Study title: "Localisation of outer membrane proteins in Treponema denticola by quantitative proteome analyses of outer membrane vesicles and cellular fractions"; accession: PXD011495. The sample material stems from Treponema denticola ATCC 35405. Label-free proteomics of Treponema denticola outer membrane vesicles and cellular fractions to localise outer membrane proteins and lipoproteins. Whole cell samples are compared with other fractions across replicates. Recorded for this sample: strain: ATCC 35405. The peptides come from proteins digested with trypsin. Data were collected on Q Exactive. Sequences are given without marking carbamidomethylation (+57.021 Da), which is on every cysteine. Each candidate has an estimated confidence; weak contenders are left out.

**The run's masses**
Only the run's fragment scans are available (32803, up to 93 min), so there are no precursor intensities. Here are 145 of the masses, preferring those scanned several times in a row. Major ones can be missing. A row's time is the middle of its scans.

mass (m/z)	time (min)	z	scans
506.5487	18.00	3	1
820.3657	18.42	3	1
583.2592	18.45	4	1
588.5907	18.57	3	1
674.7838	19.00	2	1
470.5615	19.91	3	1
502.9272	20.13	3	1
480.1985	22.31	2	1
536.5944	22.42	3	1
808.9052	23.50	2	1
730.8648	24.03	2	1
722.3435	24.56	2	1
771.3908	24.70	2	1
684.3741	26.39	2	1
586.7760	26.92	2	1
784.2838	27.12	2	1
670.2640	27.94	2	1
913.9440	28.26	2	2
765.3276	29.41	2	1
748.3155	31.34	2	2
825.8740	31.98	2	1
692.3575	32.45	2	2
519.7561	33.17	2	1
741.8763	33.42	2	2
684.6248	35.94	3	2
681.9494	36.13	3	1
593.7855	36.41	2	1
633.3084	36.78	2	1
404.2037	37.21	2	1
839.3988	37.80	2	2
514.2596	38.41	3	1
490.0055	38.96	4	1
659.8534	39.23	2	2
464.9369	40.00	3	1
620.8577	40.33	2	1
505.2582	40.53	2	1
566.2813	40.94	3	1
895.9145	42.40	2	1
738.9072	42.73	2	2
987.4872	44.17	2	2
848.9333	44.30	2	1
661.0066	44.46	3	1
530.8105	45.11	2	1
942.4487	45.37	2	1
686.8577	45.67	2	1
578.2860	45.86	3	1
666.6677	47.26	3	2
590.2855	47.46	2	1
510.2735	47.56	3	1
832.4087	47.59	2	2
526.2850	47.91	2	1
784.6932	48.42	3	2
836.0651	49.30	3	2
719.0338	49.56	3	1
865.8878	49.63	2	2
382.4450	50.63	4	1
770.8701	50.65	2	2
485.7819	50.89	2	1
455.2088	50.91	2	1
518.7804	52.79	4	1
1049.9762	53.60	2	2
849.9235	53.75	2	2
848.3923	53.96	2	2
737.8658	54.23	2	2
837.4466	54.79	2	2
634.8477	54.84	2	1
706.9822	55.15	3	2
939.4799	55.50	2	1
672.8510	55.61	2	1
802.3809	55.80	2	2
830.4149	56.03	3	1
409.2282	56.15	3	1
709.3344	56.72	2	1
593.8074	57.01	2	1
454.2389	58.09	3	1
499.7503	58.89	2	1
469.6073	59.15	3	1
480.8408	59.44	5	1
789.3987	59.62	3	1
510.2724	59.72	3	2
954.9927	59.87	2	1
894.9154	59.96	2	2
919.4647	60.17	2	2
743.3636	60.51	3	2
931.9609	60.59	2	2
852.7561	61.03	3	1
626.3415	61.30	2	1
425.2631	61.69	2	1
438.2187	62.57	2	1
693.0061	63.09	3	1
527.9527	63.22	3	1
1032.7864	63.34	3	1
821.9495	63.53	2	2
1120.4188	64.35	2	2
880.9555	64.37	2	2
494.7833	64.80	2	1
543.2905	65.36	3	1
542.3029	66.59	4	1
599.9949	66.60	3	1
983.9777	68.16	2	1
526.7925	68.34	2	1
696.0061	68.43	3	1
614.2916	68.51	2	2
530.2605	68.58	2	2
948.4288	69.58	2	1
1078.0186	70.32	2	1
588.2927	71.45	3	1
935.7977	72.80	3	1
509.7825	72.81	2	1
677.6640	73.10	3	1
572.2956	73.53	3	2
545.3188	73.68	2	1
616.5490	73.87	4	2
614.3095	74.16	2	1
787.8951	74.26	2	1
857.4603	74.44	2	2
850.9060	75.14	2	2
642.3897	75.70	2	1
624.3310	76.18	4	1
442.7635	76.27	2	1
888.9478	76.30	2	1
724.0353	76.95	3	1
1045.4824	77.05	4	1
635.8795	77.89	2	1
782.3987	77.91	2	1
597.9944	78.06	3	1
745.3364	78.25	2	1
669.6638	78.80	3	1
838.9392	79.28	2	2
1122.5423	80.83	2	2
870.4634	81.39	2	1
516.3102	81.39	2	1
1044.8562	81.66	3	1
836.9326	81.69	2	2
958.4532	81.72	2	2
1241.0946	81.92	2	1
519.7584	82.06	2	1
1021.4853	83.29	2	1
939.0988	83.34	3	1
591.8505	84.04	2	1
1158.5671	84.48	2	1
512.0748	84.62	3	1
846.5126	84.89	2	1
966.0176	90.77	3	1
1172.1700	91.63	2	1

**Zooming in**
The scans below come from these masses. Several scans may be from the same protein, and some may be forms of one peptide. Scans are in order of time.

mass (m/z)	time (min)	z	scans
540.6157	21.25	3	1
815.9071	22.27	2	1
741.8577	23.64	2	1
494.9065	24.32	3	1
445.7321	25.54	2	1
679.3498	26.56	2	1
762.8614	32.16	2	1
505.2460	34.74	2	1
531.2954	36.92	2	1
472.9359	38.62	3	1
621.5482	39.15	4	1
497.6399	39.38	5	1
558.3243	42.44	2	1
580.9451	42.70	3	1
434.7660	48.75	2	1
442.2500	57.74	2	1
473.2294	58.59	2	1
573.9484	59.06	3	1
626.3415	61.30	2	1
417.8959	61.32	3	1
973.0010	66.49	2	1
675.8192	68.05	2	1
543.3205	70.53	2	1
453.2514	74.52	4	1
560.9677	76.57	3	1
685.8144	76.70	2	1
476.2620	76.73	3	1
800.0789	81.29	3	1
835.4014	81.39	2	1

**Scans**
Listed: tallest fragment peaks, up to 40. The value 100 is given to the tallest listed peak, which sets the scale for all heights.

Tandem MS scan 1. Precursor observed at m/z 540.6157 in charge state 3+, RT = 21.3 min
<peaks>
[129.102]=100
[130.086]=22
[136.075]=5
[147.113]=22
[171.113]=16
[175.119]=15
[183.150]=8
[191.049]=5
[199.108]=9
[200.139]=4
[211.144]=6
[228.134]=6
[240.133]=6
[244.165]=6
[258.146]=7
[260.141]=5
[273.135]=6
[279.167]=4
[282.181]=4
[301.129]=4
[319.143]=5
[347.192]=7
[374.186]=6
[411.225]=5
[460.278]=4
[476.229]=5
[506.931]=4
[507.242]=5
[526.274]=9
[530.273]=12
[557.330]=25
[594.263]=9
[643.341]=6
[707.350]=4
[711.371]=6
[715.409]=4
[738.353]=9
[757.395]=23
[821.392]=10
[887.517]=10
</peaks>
Best match: none found

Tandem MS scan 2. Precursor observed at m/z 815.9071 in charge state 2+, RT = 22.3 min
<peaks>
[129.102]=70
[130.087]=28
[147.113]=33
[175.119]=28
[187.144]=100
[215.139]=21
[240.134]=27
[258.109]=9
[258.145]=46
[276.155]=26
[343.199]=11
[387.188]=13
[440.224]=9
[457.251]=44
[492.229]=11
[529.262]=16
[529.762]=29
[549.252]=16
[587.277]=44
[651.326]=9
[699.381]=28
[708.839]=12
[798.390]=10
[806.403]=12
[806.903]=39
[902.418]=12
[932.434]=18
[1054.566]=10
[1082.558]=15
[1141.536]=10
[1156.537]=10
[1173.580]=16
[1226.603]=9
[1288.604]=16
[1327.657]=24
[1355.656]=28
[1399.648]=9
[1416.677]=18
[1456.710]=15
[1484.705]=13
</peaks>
Best match: TIQEARPSAQGSEEK
Chance of being right: 0.99
Alternative assignments: none in contention
Source protein: DNA mismatch repair protein MutS (mutS, P61672)
Assigned peaks: 129.102 is y1-H2O | 130.087 is y1-NH3 | 147.113 is y1 | 187.144 is a2 | 215.139 is b2 | 258.109 is internal QE | 258.145 is y2-H2O | 276.155 is y2 | 343.199 is b3 | 387.188 is y3-H2O | 492.229 is y4 | 549.252 is y5 | 699.381 is b6 | 708.839 is y13^2 | 806.903 is parent-H2O^2 | 932.434 is y9 | 1054.566 is a10 | 1082.558 is b10 | 1226.603 is b12 | 1288.604 is y12 | 1327.657 is a13 | 1355.656 is b13 | 1399.648 is y13-NH3 | 1416.677 is y13 | 1456.710 is a14 | 1484.705 is b14

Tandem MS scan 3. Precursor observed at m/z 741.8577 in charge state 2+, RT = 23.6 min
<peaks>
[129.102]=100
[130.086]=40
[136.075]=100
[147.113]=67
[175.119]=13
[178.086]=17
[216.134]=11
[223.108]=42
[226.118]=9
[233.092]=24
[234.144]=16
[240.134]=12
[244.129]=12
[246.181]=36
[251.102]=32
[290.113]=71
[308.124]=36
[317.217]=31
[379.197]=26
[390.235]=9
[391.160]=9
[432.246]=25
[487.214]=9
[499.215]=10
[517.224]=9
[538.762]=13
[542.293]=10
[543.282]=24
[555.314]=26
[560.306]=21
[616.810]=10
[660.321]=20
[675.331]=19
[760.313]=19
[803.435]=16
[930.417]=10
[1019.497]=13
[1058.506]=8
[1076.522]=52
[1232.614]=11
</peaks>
Best match: YSGVGSEKDQDAVK
Chance of being right: 0.99
Alternative assignments: none in contention
Source protein: Integral membrane protein, YeeE/YedE family (TDE_0151, Q73RD8)
Assigned peaks: 129.102 is y1-H2O | 130.086 is y1-NH3 | 136.075 is Imm-Y | 147.113 is y1 | 216.134 is internal KD-CO | 223.108 is a2 | 233.092 is b2-H2O | 244.129 is internal KD | 246.181 is y2 | 251.102 is b2 | 290.113 is b3-H2O | 308.124 is b3 | 317.217 is y3 | 432.246 is y4 | 487.214 is internal KDQD | 538.762 is y10^2 | 542.293 is y5-H2O | 543.282 is y5-NH3 | 560.306 is y5 | 616.810 is y12^2 | 660.321 is y13^2 | 675.331 is y6 | 803.435 is y7 | 1019.497 is y9 | 1058.506 is y10-H2O | 1076.522 is y10 | 1232.614 is y12

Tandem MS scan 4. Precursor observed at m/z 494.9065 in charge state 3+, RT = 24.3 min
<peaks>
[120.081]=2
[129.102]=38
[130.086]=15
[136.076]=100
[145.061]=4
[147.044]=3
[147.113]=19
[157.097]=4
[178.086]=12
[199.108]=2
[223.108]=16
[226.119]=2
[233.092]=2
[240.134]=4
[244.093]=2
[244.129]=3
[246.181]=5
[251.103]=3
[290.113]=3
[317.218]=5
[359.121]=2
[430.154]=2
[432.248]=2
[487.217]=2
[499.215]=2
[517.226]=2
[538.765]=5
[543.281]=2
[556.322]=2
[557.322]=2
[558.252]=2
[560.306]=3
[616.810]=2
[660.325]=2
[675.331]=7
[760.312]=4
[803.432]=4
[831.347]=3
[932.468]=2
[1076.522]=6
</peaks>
Same neutral mass as scan 3, at another charge. Recurring here: that scan's y4, y5, y6, y7, y10, y10^2, y12^2 and y13^2.
Best match: YSGVGSEKDQDAVK
Chance of being right: 0.99
Alternative assignments: none in contention
Source protein: Integral membrane protein, YeeE/YedE family (TDE_0151, Q73RD8)
Assigned peaks: 129.102 is y1-H2O | 130.086 is y1-NH3 | 136.076 is Imm-Y | 145.061 is internal SG | 147.113 is y1 | 157.097 is internal GV | 223.108 is a2 | 233.092 is b2-H2O | 244.093 is internal DQ | 244.129 is internal KD | 246.181 is y2 | 251.103 is b2 | 290.113 is b3-H2O | 317.218 is y3 | 359.121 is internal DQD | 430.154 is internal DQDA | 432.248 is y4 | 487.217 is internal KDQD | 538.765 is y10^2 | 543.281 is y5-NH3 | 560.306 is y5 | 616.810 is y12^2 | 660.325 is y13^2 | 675.331 is y6 | 803.432 is y7 | 932.468 is y8 | 1076.522 is y10

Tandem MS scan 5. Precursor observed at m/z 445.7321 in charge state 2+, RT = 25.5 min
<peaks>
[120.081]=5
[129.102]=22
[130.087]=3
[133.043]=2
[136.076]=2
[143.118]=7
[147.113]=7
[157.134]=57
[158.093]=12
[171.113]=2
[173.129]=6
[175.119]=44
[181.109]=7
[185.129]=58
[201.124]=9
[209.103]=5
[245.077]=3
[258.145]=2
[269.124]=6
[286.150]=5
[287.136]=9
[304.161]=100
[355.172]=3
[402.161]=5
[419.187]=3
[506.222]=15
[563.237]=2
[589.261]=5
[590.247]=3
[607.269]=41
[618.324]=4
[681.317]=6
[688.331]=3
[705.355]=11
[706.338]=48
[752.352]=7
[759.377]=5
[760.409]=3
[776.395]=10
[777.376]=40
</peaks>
Best match: IAVTSDER
Chance of being right: 0.99
Alternative assignments: none in contention
Source protein: Flagellar motor rotation protein B (motB, F7ITV4)
Assigned peaks: 143.118 is internal AV-CO | 157.134 is a2 | 158.093 is y1-NH3 | 171.113 is internal AV | 173.129 is internal VT-CO | 175.119 is y1 | 185.129 is b2 | 201.124 is internal VT | 245.077 is internal DE | 286.150 is y2-H2O | 287.136 is y2-NH3 | 304.161 is y2 | 402.161 is y3-NH3 | 419.187 is y3 | 506.222 is y4 | 589.261 is y5-H2O | 590.247 is y5-NH3 | 607.269 is y5 | 688.331 is y6-H2O | 706.338 is y6 | 777.376 is y7

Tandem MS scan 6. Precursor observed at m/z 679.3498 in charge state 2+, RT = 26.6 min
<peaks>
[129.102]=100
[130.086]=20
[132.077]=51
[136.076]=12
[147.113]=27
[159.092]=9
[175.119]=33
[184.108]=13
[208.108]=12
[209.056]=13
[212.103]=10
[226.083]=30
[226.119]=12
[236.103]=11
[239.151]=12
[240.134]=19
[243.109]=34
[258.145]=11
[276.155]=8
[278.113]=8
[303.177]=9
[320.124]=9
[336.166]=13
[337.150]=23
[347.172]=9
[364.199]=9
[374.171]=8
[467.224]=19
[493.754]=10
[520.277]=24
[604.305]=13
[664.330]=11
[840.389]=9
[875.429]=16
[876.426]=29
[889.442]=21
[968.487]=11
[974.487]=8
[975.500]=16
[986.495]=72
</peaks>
Best match: NQKPPQGSPFEK via the M+1 peak
Chance of being right: 0.99
Alternative assignments: none in contention
Source protein: Peptidase M28 domain-containing protein (TDE_2640, Q73JD5)
Assigned peaks: 129.102 is y1-H2O | 130.086 is y1-NH3 | 147.113 is y1 | 226.083 is b2-NH3 | 243.109 is b2 | 258.145 is y2-H2O | 276.155 is y2 | 374.171 is internal PFE | 467.224 is internal PPQGS | 493.754 is y9^2 | 520.277 is y4 | 664.330 is y6 | 889.442 is y8 | 968.487 is y9-H2O | 986.495 is y9

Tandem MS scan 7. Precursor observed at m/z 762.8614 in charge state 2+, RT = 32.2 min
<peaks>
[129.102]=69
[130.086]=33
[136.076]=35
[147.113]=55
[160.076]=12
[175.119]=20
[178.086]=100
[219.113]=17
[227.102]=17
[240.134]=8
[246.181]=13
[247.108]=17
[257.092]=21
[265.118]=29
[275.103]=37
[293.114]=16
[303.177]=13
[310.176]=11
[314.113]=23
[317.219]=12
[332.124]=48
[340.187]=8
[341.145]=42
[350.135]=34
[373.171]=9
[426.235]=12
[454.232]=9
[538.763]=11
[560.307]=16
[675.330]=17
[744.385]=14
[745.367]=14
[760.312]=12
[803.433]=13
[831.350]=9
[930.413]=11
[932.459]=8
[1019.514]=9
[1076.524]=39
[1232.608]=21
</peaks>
Relative to scan 3, this peptide measures about 42.01 Da heavier. The peaks in common include that scan's y3, y5, y6, y7, y9, y10, y10^2 and y12. Moved by the same mass: that scan's b2 to 293.114, b3 to 350.135.
Best match: [Acetyl]-YSGVGSEKDQDAVK
Chance of being right: 0.90
Alternative assignments: none in contention
Source protein: Integral membrane protein, YeeE/YedE family (TDE_0151, Q73RD8)
Assigned peaks: 129.102 is y1-H2O | 130.086 is y1-NH3 | 136.076 is Imm-Y | 147.113 is y1 | 178.086 is a1 | 246.181 is y2 | 265.118 is a2 | 275.103 is b2-H2O | 293.114 is b2 | 317.219 is y3 | 332.124 is b3-H2O | 350.135 is b3 | 373.171 is internal EKD | 538.763 is y10^2 | 560.307 is y5 | 675.330 is y6 | 803.433 is y7 | 932.459 is y8 | 1019.514 is y9 | 1076.524 is y10 | 1232.608 is y12

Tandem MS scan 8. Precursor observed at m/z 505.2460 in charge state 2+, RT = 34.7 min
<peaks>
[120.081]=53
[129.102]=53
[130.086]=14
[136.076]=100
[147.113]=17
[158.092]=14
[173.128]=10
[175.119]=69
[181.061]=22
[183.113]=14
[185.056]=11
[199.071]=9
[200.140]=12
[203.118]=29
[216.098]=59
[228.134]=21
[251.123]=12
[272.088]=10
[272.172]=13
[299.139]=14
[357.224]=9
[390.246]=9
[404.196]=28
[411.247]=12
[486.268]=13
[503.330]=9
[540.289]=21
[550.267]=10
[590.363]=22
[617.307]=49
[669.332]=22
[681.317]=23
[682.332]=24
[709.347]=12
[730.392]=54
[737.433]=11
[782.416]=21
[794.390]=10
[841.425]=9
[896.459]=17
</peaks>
Best match: SQIMEM[Oxidation]VR
Chance of being right: 0.90
Alternative assignments: SQIM[Oxidation]EMVR (confidence 0.05)
The site of the modification is ambiguous.
Source protein: Oligopeptide/dipeptide ABC transporter, permease protein (TDE_1073, Q73NS9)
Assigned peaks for the leading candidate: 158.092 is y1-NH3 | 175.119 is y1 | 199.071 is b2-NH3 | 216.098 is b2 | 357.224 is y3-CH4SO | 404.196 is y3-NH3 | 486.268 is y4-CH4SO | 550.267 is y4 | 617.307 is y5-CH4SO | 730.392 is y6-CH4SO | 794.390 is y6
Further peaks fit a co-eluting peptide: INLEEVHR, charge 2, m/z 505.28; its peaks: 228.134 is b2 | 411.247 is y3 | 540.289 is y4 | 669.332 is y5 | 782.416 is y6 | 896.459 is y7

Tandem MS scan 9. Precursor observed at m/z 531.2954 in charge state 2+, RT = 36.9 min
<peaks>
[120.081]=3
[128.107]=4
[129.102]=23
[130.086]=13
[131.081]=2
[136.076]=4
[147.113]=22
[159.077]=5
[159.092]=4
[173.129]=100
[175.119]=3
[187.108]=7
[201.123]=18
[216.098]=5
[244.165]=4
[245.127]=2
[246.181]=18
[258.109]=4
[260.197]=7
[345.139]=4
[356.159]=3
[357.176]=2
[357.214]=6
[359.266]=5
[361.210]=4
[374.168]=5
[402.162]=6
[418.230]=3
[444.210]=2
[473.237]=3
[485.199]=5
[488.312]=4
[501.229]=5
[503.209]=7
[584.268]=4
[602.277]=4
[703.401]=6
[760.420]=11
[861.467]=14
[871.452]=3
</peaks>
Best match: SLTGSQEVIK
Chance of being right: 0.99
Alternative assignments: none in contention
Source protein: Oligopeptide/dipeptide ABC transporter, permease protein (TDE_1073, Q73NS9)
Assigned peaks: 129.102 is y1-H2O | 130.086 is y1-NH3 | 131.081 is internal TG-CO | 147.113 is y1 | 159.077 is internal TG | 173.129 is a2 | 201.123 is b2 | 216.098 is internal SQ | 258.109 is internal QE | 260.197 is y2 | 345.139 is internal SQE | 357.176 is internal QEV | 359.266 is y3 | 374.168 is internal TGSQ | 402.162 is internal GSQE | 444.210 is internal SQEV | 488.312 is y4 | 703.401 is y6 | 760.420 is y7 | 861.467 is y8

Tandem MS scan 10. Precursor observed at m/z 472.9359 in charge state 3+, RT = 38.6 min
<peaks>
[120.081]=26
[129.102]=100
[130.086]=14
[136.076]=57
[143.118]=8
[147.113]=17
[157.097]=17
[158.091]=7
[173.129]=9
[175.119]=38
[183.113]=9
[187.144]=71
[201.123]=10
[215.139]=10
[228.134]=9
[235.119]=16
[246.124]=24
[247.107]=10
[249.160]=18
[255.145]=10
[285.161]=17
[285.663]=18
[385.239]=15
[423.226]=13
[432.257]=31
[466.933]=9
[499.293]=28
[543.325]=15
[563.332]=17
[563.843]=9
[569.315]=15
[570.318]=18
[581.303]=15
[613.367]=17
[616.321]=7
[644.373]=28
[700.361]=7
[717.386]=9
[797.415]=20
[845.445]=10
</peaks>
Best match: QYKLDRPLVER
Chance of being right: 0.99
Alternative assignments: none in contention
Source protein: Oligopeptide/dipeptide ABC transporter, permease protein (TDE_1073, Q73NS9)
Assigned peaks: 136.076 is Imm-Y | 158.091 is y1-NH3 | 175.119 is y1 | 385.239 is y6^2 | 466.933 is parent-H2O^3 | 499.293 is y8^2 | 613.367 is y5

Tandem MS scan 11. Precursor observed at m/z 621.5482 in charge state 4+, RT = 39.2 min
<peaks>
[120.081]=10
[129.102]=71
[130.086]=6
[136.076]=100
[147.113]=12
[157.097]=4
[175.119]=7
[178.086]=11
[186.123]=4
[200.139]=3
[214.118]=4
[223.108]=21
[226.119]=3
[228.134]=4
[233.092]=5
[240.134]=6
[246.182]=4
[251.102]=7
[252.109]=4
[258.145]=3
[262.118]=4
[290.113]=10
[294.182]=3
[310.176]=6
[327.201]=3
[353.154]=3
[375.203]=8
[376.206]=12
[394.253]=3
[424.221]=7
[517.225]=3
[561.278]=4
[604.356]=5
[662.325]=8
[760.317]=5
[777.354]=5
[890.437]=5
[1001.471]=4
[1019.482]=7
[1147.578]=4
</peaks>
Best match: YSGVGSEKDQDAVKELDTHNYK
Chance of being right: 0.90
Alternative assignments: none in contention
Source protein: Integral membrane protein, YeeE/YedE family (TDE_0151, Q73RD8)
Assigned peaks: 129.102 is y1-H2O | 130.086 is y1-NH3 | 136.076 is Imm-Y | 147.113 is y1 | 157.097 is internal GV | 214.118 is internal GVG | 223.108 is a2 | 233.092 is b2-H2O | 240.134 is internal EK-H2O | 251.102 is b2 | 252.109 is internal HN | 258.145 is internal EK | 290.113 is b3-H2O | 310.176 is y2 | 353.154 is internal THN | 424.221 is y3 | 561.278 is y4 | 662.325 is y5 | 777.354 is y6 | 890.437 is y7 | 1001.471 is y8-H2O | 1019.482 is y8 | 1147.578 is y9

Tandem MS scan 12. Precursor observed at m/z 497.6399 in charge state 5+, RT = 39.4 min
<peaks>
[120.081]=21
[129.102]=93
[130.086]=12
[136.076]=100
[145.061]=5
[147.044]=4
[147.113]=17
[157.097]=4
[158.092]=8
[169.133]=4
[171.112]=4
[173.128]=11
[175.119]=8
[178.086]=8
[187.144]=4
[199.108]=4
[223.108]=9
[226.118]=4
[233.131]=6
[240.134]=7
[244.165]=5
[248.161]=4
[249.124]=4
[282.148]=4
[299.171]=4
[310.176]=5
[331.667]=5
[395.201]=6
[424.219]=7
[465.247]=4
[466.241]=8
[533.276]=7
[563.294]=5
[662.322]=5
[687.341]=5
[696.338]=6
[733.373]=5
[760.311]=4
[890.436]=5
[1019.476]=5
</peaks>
Best match: YSGVGSEKDQDAVKELDTHNYK via the M+1 peak
Chance of being right: 0.90
Alternative assignments: none in contention
Source protein: Integral membrane protein, YeeE/YedE family (TDE_0151, Q73RD8)
Assigned peaks: 129.102 is y1-H2O | 130.086 is y1-NH3 | 136.076 is Imm-Y | 147.113 is y1 | 223.108 is a2 | 310.176 is y2 | 331.667 is y5^2 | 424.219 is y3 | 662.322 is y5 | 890.436 is y7 | 1019.476 is y8

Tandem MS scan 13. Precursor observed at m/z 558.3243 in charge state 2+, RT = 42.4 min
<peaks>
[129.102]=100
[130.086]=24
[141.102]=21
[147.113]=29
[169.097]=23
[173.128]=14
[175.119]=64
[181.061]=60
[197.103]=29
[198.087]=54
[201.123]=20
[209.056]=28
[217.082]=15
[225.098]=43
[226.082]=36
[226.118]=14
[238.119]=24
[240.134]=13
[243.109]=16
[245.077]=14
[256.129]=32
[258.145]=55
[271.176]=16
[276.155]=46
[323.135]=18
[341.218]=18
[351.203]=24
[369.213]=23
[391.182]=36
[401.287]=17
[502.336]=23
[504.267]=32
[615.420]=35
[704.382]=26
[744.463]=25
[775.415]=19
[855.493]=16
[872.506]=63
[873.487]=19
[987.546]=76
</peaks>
Best match: KDQELTLIR
Chance of being right: 0.99
Alternative assignments: none in contention
Source protein: Oligopeptide/dipeptide ABC transporter, permease protein (TDE_1073, Q73NS9)
Assigned peaks: 175.119 is y1 | 226.118 is b2-H2O | 271.176 is y2-NH3 | 401.287 is y3 | 502.336 is y4 | 615.420 is y5 | 744.463 is y6 | 855.493 is y7-NH3 | 987.546 is y8

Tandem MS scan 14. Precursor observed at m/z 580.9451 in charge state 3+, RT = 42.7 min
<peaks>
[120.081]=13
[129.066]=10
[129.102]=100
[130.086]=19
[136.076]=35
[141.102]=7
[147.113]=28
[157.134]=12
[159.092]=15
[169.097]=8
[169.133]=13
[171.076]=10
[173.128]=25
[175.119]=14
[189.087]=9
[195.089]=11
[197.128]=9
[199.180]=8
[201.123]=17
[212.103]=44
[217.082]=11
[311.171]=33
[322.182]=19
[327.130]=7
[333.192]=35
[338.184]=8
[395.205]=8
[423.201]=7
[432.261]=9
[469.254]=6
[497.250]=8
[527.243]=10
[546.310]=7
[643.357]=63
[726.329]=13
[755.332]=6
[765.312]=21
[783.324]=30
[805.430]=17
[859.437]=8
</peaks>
Best match: VEGHTDSGVTDPNVWK
Chance of being right: 0.99
Alternative assignments: none in contention
Source protein: Flagellar motor rotation protein B (motB, F7ITV4)
Assigned peaks: 129.102 is y1-H2O | 130.086 is y1-NH3 | 147.113 is y1 | 159.092 is Imm-W | 189.087 is internal TD-CO | 195.089 is internal GH | 201.123 is a2 | 212.103 is b4^2 | 217.082 is internal TD | 311.171 is internal PNV | 322.182 is y5^2 | 327.130 is internal DPN | 333.192 is y2 | 395.205 is a4 | 423.201 is b4 | 432.261 is y3 | 497.250 is internal PNVW | 643.357 is y5 | 755.332 is a8 | 765.312 is b8-H2O | 783.324 is b8 | 859.437 is y7

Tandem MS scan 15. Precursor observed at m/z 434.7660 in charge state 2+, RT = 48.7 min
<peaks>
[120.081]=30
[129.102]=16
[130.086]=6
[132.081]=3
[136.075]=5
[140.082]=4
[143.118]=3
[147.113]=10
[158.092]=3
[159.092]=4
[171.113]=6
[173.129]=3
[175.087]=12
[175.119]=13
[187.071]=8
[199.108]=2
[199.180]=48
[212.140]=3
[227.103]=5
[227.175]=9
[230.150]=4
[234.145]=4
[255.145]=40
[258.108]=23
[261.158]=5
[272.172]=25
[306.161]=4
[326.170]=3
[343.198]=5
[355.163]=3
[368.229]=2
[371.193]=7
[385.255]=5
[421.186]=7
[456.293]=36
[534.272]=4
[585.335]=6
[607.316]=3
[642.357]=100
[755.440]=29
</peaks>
Best match: ILGEAIPR
Chance of being right: 0.99
Alternative assignments: none in contention
Source protein: Oligopeptide/dipeptide ABC transporter, permease protein (TDE_1073, Q73NS9)
Assigned peaks: 143.118 is internal LG-CO | 158.092 is y1-NH3 | 171.113 is internal LG | 175.119 is y1 | 187.071 is internal GE | 199.180 is a2 | 227.175 is b2 | 255.145 is y2-NH3 | 258.108 is internal GEA | 272.172 is y2 | 368.229 is y3-NH3 | 371.193 is internal LGEA | 385.255 is y3 | 456.293 is y4 | 585.335 is y5 | 642.357 is y6 | 755.440 is y7

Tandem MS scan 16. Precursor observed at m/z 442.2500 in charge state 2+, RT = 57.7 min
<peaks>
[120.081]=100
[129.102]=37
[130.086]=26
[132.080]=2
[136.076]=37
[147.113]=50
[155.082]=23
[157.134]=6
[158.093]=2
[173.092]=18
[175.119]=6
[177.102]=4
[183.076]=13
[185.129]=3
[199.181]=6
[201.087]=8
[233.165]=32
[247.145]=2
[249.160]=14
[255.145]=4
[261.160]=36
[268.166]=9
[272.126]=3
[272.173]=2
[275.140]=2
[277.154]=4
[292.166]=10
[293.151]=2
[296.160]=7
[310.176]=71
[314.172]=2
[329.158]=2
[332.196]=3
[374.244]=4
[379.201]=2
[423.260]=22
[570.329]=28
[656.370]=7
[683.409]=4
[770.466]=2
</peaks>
Best match: EAIFLYK
Chance of being right: 0.99
Alternative assignments: none in contention
Source protein: Guanylate cyclase domain-containing protein (TDE_1174, Q73NH8)
Assigned peaks: 120.081 is Imm-F | 129.102 is y1-H2O | 130.086 is y1-NH3 | 136.076 is Imm-Y | 147.113 is y1 | 157.134 is internal AI-CO | 173.092 is a2 | 183.076 is b2-H2O | 185.129 is internal AI | 201.087 is b2 | 233.165 is internal IF-CO | 261.160 is internal IF | 277.154 is y4-NH3^2 | 292.166 is y2-H2O | 293.151 is y2-NH3 | 296.160 is b3-H2O | 310.176 is y2 | 314.172 is b3 | 332.196 is internal AIF | 374.244 is internal IFL | 423.260 is y3 | 570.329 is y4 | 683.409 is y5

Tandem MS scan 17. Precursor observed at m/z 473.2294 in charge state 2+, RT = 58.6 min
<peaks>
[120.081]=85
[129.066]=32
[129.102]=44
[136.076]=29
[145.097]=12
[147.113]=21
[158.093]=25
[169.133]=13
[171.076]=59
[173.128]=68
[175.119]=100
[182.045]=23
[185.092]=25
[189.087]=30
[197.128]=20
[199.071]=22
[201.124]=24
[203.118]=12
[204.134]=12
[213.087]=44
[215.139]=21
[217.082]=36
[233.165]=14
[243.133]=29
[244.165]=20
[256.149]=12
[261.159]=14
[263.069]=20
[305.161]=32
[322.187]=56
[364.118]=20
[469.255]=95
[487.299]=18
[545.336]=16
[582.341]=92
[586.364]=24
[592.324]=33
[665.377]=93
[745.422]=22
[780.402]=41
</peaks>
Best match: TDM[Oxidation]LFFR
Chance of being right: 0.99
Alternative assignments: none in contention
Source protein: Integral membrane protein, YeeE/YedE family (TDE_0151, Q73RD8)
Assigned peaks: 120.081 is Imm-F | 158.093 is y1-NH3 | 175.119 is y1 | 189.087 is a2 | 199.071 is b2-H2O | 217.082 is b2 | 233.165 is internal LF-CO | 261.159 is internal LF | 263.069 is internal DM[Oxidation] | 305.161 is y2-NH3 | 322.187 is y2 | 364.118 is b3 | 469.255 is y3 | 582.341 is y4 | 665.377 is y5-CH4SO | 780.402 is y6-CH4SO

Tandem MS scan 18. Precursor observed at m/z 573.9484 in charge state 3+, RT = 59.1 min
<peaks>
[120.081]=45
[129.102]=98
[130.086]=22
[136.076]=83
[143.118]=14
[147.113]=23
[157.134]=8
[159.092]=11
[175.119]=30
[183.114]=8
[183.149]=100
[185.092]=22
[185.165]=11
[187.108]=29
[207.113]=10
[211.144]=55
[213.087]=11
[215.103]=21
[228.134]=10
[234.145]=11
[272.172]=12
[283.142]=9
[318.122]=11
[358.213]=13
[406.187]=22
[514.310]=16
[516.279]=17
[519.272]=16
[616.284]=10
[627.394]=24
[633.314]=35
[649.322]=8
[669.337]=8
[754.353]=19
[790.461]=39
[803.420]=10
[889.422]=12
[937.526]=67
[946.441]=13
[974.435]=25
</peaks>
Best match: YRDYVGYGINLACR
Chance of being right: 0.99
Alternative assignments: none in contention
Source protein: Guanylate cyclase domain-containing protein (TDE_1174, Q73NH8)
Assigned peaks: 136.076 is Imm-Y | 175.119 is y1 | 318.122 is y2-NH3 | 406.187 is y3 | 519.272 is y4 | 616.284 is y5-NH3 | 633.314 is y5 | 754.353 is b6 | 803.420 is y7 | 946.441 is a8 | 974.435 is b8

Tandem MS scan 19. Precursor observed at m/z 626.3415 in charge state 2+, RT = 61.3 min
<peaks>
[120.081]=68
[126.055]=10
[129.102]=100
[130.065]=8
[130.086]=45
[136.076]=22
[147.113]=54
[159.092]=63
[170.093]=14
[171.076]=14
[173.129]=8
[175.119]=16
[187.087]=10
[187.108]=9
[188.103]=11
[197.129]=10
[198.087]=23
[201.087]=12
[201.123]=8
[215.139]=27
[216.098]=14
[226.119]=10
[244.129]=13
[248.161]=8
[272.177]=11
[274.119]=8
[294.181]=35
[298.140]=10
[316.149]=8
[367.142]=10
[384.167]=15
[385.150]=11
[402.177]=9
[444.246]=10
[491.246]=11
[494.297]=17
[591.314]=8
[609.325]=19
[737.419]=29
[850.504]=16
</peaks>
Best match: QSWIKDSLFK
Chance of being right: 0.99
Alternative assignments: none in contention
Source protein: Integral membrane protein, YeeE/YedE family (TDE_0151, Q73RD8)
Assigned peaks: 120.081 is Imm-F | 129.102 is y1-H2O | 130.086 is y1-NH3 | 147.113 is y1 | 159.092 is Imm-W | 173.129 is internal SL-CO | 188.103 is a2 | 198.087 is b2-H2O | 201.123 is internal SL | 216.098 is b2 | 244.129 is internal KD | 274.119 is internal SW | 294.181 is y2 | 298.140 is internal DSL-H2O | 316.149 is internal DSL | 384.167 is b3-H2O | 385.150 is b3-NH3 | 402.177 is b3 | 444.246 is internal IKDS | 494.297 is y4 | 591.314 is y5-H2O | 609.325 is y5 | 737.419 is y6 | 850.504 is y7

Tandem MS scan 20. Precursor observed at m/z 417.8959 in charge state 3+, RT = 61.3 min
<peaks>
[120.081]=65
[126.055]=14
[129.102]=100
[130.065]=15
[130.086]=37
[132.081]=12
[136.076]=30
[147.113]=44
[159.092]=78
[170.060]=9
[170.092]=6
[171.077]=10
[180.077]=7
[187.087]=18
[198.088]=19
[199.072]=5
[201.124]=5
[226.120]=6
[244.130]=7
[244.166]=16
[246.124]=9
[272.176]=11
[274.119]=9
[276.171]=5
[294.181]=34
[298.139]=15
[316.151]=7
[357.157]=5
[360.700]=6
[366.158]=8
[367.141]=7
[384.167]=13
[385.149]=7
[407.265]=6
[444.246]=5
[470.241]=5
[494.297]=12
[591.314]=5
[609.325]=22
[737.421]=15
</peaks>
Same neutral mass as scan 19, at another charge and at about the same time. Shared peaks include scan 19's y1, y2, y4, y5 and y6.
Best match: QSWIKDSLFK
Chance of being right: 0.99
Alternative assignments: none in contention
Source protein: Integral membrane protein, YeeE/YedE family (TDE_0151, Q73RD8)
Assigned peaks: 120.081 is Imm-F | 129.102 is y1-H2O | 130.086 is y1-NH3 | 147.113 is y1 | 159.092 is Imm-W | 198.088 is b2-H2O | 199.072 is b2-NH3 | 201.124 is internal SL | 244.130 is internal KD | 246.124 is internal SW-CO | 274.119 is internal SW | 276.171 is y2-H2O | 294.181 is y2 | 298.139 is internal DSL-H2O | 316.151 is internal DSL | 360.700 is y6-NH3^2 | 384.167 is b3-H2O | 385.149 is b3-NH3 | 407.265 is y3 | 444.246 is internal IKDS | 494.297 is y4 | 591.314 is y5-H2O | 609.325 is y5 | 737.421 is y6

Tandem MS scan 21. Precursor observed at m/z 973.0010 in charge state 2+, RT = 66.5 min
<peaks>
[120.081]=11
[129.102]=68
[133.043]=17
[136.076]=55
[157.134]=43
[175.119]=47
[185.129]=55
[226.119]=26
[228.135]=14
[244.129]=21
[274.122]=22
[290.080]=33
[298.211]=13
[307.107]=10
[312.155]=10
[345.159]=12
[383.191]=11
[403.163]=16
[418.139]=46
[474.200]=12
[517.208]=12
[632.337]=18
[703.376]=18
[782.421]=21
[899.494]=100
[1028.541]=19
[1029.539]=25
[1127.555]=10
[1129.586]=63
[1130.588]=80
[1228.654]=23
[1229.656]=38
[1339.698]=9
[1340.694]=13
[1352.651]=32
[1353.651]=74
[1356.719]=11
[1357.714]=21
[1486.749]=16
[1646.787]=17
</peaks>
Best match: IAICEQVTEPVAGGLTER via the M+2 peak
Chance of being right: 0.85
Alternative assignments: IAICEQ[Deamidated]VTEPVAGGLTER via the M+1 peak (confidence 0.10)
Deamidation and a 13C precursor both add about 1 Da.
Source protein: DNA mismatch repair protein MutS (mutS, P61672)
Assigned peaks for the leading candidate: 133.043 is Imm-C(cam) | 157.134 is a2 | 175.119 is y1 | 185.129 is b2 | 228.135 is internal VAG | 298.211 is b3 | 345.159 is internal AIC | 403.163 is internal ICE | 418.139 is internal CEQ | 474.200 is internal AICE | 517.208 is internal CEQV | 632.337 is y6 | 703.376 is y7 | 899.494 is y9 | 1028.541 is y10 | 1029.539 is y10 iso1 | 1129.586 is y11 | 1130.588 is y11 iso1 | 1228.654 is y12 | 1229.656 is y12 iso1 | 1339.698 is y13-NH3 | 1340.694 is y13-NH3 iso1 | 1356.719 is y13 | 1357.714 is y13 iso1

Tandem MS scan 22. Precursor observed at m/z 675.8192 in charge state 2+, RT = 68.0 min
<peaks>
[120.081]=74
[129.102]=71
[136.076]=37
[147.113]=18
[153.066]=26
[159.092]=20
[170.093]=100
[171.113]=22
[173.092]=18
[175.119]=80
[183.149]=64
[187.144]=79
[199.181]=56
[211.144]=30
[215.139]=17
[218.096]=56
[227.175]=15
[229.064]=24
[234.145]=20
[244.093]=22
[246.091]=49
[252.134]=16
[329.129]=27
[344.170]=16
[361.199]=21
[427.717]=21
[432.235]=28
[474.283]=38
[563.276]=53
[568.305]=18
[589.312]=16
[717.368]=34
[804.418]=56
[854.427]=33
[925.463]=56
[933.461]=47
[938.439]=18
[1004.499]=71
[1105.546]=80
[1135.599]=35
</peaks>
Best match: NMTAEQIMAWR
Chance of being right: 0.99
Alternative assignments: none in contention
Source protein: Oligopeptide/dipeptide ABC transporter, permease protein (TDE_1073, Q73NS9)
Assigned peaks: 159.092 is Imm-W | 175.119 is y1 | 218.096 is a2 | 229.064 is b2-NH3 | 246.091 is b2 | 329.129 is b3-H2O | 344.170 is y2-NH3 | 361.199 is y2 | 432.235 is y3 | 563.276 is y4 | 804.418 is y6 | 933.461 is y7 | 1004.499 is y8 | 1105.546 is y9

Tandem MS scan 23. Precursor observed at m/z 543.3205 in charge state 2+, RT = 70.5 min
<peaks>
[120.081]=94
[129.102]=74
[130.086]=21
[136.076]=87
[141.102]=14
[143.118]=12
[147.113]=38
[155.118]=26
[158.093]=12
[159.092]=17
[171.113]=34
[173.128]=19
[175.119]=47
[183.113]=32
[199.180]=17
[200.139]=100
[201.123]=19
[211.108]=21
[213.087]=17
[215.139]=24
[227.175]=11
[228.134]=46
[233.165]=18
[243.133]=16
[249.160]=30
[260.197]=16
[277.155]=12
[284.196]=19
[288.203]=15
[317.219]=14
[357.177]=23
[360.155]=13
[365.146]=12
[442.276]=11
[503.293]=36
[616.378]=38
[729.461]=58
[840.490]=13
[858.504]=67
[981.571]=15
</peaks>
Best match: NLELLTNLR
Chance of being right: 0.99
Alternative assignments: none in contention
Source protein: DNA mismatch repair protein MutS (mutS, P61672)
Assigned peaks: 158.093 is y1-NH3 | 175.119 is y1 | 200.139 is a2 | 211.108 is b2-NH3 | 228.134 is b2 | 288.203 is y2 | 357.177 is b3 | 503.293 is y4 | 616.378 is y5 | 729.461 is y6 | 840.490 is y7-H2O | 858.504 is y7

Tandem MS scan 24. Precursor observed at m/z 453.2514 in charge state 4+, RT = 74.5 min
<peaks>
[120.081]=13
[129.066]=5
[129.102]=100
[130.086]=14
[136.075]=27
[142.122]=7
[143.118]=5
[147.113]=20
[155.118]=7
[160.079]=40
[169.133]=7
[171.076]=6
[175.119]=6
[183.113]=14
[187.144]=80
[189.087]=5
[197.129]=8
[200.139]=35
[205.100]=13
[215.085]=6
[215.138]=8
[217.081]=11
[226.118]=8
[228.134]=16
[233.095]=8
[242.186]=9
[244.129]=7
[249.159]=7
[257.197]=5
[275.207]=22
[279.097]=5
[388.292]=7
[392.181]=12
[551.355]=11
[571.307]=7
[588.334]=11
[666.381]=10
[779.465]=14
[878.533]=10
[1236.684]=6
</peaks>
Best match: MTINIDDKVLDYLKK via the M+1 peak
Chance of being right: 0.99
Alternative assignments: none in contention
Source protein: Uncharacterized protein (TDE_0131, Q73RF8)
Assigned peaks: 129.102 is y1-H2O | 130.086 is y1-NH3 | 136.075 is Imm-Y | 147.113 is y1 | 205.100 is a2 | 215.085 is b2-H2O | 233.095 is b2 | 257.197 is y2-H2O | 275.207 is y2 | 388.292 is y3 | 392.181 is internal LDY | 551.355 is y4 | 666.381 is y5 | 779.465 is y6 | 878.533 is y7 | 1236.684 is y10

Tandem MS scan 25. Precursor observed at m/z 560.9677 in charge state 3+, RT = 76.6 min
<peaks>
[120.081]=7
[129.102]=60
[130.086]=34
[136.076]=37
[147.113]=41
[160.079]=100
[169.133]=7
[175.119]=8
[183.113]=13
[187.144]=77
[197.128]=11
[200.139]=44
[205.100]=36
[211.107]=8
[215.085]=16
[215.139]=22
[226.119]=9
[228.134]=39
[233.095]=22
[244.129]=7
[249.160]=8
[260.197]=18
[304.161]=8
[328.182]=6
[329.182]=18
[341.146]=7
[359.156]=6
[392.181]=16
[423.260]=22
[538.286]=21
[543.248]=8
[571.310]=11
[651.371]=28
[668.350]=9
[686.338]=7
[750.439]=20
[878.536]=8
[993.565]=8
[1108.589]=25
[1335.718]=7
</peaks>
Best match: MTINIDDKVLDYLK
Chance of being right: 0.99
Alternative assignments: none in contention
Source protein: Uncharacterized protein (TDE_0131, Q73RF8)
Assigned peaks: 129.102 is y1-H2O | 130.086 is y1-NH3 | 136.076 is Imm-Y | 147.113 is y1 | 187.144 is internal TI-CO | 197.128 is internal TI-H2O | 200.139 is internal IN-CO | 205.100 is a2 | 215.085 is b2-H2O | 215.139 is internal TI | 228.134 is internal IN | 233.095 is b2 | 244.129 is internal DK | 260.197 is y2 | 329.182 is internal TIN | 359.156 is internal DDK | 392.181 is internal LDY | 423.260 is y3 | 538.286 is y4 | 651.371 is y5 | 750.439 is y6 | 878.536 is y7 | 993.565 is y8 | 1108.589 is y9 | 1335.718 is y11

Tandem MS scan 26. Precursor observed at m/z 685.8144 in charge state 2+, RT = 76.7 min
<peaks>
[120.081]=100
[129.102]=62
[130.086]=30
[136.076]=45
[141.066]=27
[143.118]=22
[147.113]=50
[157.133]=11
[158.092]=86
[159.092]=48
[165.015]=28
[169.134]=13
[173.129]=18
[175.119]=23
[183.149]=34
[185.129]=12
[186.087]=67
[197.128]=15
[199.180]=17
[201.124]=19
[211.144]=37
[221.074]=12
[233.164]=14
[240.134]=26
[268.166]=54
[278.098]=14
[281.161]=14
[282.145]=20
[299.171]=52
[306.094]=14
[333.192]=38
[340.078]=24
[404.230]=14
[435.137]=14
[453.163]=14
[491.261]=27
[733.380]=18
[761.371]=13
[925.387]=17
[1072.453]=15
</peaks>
Best match: no confident match

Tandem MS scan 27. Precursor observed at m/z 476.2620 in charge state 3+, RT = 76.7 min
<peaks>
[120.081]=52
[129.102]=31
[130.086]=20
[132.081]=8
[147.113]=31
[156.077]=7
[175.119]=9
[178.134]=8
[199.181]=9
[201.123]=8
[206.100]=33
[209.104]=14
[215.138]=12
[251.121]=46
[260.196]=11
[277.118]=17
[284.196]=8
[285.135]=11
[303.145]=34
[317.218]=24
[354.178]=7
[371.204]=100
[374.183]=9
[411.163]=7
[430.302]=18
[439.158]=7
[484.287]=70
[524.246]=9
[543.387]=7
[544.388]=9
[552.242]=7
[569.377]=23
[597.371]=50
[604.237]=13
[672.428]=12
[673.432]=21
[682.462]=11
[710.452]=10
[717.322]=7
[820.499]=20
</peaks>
Best match: RVDIIILDDAHF
Chance of being right: 0.99
Alternative assignments: none in contention
Source protein: Flagellar motor rotation protein B (motB, F7ITV4)
Assigned peaks: 120.081 is b2-NH3^2 | 209.104 is internal AH | 285.135 is y2-H2O | 303.145 is y2 | 354.178 is b3-NH3 | 371.204 is b3 | 374.183 is y3 | 439.158 is internal DDAH | 484.287 is b4 | 569.377 is a5 | 597.371 is b5 | 604.237 is y5 | 682.462 is a6 | 710.452 is b6 | 717.322 is y6
Further peaks fit a co-eluting peptide: MFEILGIK, charge 2, m/z 475.77; its peaks: 147.113 is y1 | 260.196 is y2 | 317.218 is y3 | 430.302 is y4 | 543.387 is y5 | 672.428 is y6

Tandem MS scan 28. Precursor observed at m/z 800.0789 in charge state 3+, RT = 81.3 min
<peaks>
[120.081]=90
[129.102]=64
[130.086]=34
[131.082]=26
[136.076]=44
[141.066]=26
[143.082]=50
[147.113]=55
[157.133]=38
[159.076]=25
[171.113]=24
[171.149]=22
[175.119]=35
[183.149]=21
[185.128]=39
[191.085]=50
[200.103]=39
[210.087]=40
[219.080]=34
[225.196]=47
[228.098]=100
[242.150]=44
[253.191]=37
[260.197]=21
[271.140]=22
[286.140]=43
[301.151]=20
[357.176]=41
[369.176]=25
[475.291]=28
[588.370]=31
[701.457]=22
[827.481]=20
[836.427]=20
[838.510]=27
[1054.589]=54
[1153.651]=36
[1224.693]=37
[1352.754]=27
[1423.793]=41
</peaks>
Best match: GTSMEDGLAIAQAVSEHLLNTIK
Chance of being right: 0.99
Alternative assignments: none in contention
Source protein: DNA mismatch repair protein MutS (mutS, P61672)
Assigned peaks: 129.102 is y1-H2O | 130.086 is y1-NH3 | 131.082 is a2 | 141.066 is b2-H2O | 147.113 is y1 | 159.076 is b2 | 228.098 is b3-H2O | 242.150 is internal GLA | 260.197 is y2 | 271.140 is internal AQA | 286.140 is internal DGL | 357.176 is internal DGLA | 475.291 is y4 | 588.370 is y5 | 701.457 is y6 | 838.510 is y7 | 1054.589 is y9 | 1153.651 is y10 | 1224.693 is y11 | 1352.754 is y12 | 1423.793 is y13

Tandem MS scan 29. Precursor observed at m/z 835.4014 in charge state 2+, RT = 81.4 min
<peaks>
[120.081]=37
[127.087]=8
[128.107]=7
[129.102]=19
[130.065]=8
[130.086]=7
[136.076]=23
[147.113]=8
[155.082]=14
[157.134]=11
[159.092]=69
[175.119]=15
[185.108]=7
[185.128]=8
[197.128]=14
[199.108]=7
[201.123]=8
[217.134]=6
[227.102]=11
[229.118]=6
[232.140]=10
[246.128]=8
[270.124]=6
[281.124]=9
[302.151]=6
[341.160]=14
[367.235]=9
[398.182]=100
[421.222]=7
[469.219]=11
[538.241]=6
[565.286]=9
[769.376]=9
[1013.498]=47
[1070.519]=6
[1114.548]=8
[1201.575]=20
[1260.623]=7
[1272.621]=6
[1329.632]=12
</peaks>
Best match: [Delta:H(2)C(2)]-AGWGASTPFGFWFGR
Chance of being right: 0.90
Alternative assignments: none in contention
Source protein: Integral membrane protein, YeeE/YedE family (TDE_0151, Q73RD8)
Assigned peaks: 120.081 is Imm-F | 127.087 is a2 | 155.082 is b2 | 159.092 is Imm-W | 175.119 is y1 | 199.108 is internal TP | 232.140 is y2 | 302.151 is internal PFG | 341.160 is b3 | 398.182 is b4 | 469.219 is b5 | 538.241 is b6-H2O | 565.286 is y4 | 769.376 is y6 | 1013.498 is y8 | 1114.548 is y9 | 1201.575 is y10 | 1272.621 is y11 | 1329.632 is y12

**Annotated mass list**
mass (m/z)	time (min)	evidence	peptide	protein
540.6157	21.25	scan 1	not assigned	-
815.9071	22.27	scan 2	TIQEARPSAQGSEEK	mutS
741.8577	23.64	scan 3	YSGVGSEKDQDAVK	Integral membrane protein, YeeE/YedE family (Q73RD8)
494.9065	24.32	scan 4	YSGVGSEKDQDAVK	Integral membrane protein, YeeE/YedE family (Q73RD8)
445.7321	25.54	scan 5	IAVTSDER	motB
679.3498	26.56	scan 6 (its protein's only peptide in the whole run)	NQKPPQGSPFEK via the M+1 peak	Peptidase M28 domain-containing protein (Q73JD5) (rests on one peptide)
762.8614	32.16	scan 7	[Acetyl]-YSGVGSEKDQDAVK	Integral membrane protein, YeeE/YedE family (Q73RD8)
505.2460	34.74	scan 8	SQIMEM[Oxidation]VR (site uncertain)	Oligopeptide/dipeptide ABC transporter, permease protein (Q73NS9)
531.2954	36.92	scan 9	SLTGSQEVIK	Oligopeptide/dipeptide ABC transporter, permease protein (Q73NS9)
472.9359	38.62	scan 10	QYKLDRPLVER	Oligopeptide/dipeptide ABC transporter, permease protein (Q73NS9)
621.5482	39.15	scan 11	YSGVGSEKDQDAVKELDTHNYK	Integral membrane protein, YeeE/YedE family (Q73RD8)
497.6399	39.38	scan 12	YSGVGSEKDQDAVKELDTHNYK via the M+1 peak	Integral membrane protein, YeeE/YedE family (Q73RD8)
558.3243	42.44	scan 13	KDQELTLIR	Oligopeptide/dipeptide ABC transporter, permease protein (Q73NS9)
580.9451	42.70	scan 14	VEGHTDSGVTDPNVWK	motB
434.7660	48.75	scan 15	ILGEAIPR	Oligopeptide/dipeptide ABC transporter, permease protein (Q73NS9)
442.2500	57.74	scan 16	EAIFLYK	Guanylate cyclase domain-containing protein (Q73NH8)
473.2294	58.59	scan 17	TDM[Oxidation]LFFR	Integral membrane protein, YeeE/YedE family (Q73RD8)
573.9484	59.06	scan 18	YRDYVGYGINLACR	Guanylate cyclase domain-containing protein (Q73NH8)
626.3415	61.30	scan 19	QSWIKDSLFK	Integral membrane protein, YeeE/YedE family (Q73RD8)
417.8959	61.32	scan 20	QSWIKDSLFK	Integral membrane protein, YeeE/YedE family (Q73RD8)
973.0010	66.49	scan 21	IAICEQVTEPVAGGLTER via the M+2 peak	mutS
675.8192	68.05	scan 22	NMTAEQIMAWR	Oligopeptide/dipeptide ABC transporter, permease protein (Q73NS9)
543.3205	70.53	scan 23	NLELLTNLR	mutS
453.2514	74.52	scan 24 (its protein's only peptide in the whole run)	MTINIDDKVLDYLKK via the M+1 peak	Uncharacterized protein (Q73RF8) (rests on one peptide)
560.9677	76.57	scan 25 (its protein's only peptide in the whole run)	MTINIDDKVLDYLK	Uncharacterized protein (Q73RF8) (rests on one peptide)
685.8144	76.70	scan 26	not assigned	-
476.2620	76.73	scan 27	RVDIIILDDAHF	motB
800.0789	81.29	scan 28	GTSMEDGLAIAQAVSEHLLNTIK	mutS
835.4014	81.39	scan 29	[Delta:H(2)C(2)]-AGWGASTPFGFWFGR	Integral membrane protein, YeeE/YedE family (Q73RD8)

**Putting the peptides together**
- Scans 2, 21, 23 and 28: 4 peptides of DNA mismatch repair protein MutS (mutS, P61672). These scans cover residues 80-97, 285-293, 723-745 and 827-841 of its 891 residues.
- Scans 3, 4, 7, 11, 12, 17, 19, 20 and 29: 5 peptides of Integral membrane protein, YeeE/YedE family (TDE_0151, Q73RD8). These scans cover residues 26-32, 156-165, 217-238 and 275-289 of its 418 residues.
- Scans 5, 14 and 27: 3 peptides of Flagellar motor rotation protein B (motB, F7ITV4). These scans cover residues 107-114, 161-176 and 228-239 of its 239 residues.
- Scans 8, 9, 10, 13, 15 and 22: 6 peptides of Oligopeptide/dipeptide ABC transporter, permease protein (TDE_1073, Q73NS9). These scans cover residues 38-45, 53-83 and 104-121 of its 346 residues.
- Scans 16 and 18: 2 peptides of Guanylate cyclase domain-containing protein (TDE_1174, Q73NH8). These scans cover residues 165-178 and 226-232 of its 249 residues.
- Scans 24 and 25: 2 peptides of Uncharacterized protein (TDE_0131, Q73RF8). These scans cover residues 1-15 of its 30 residues.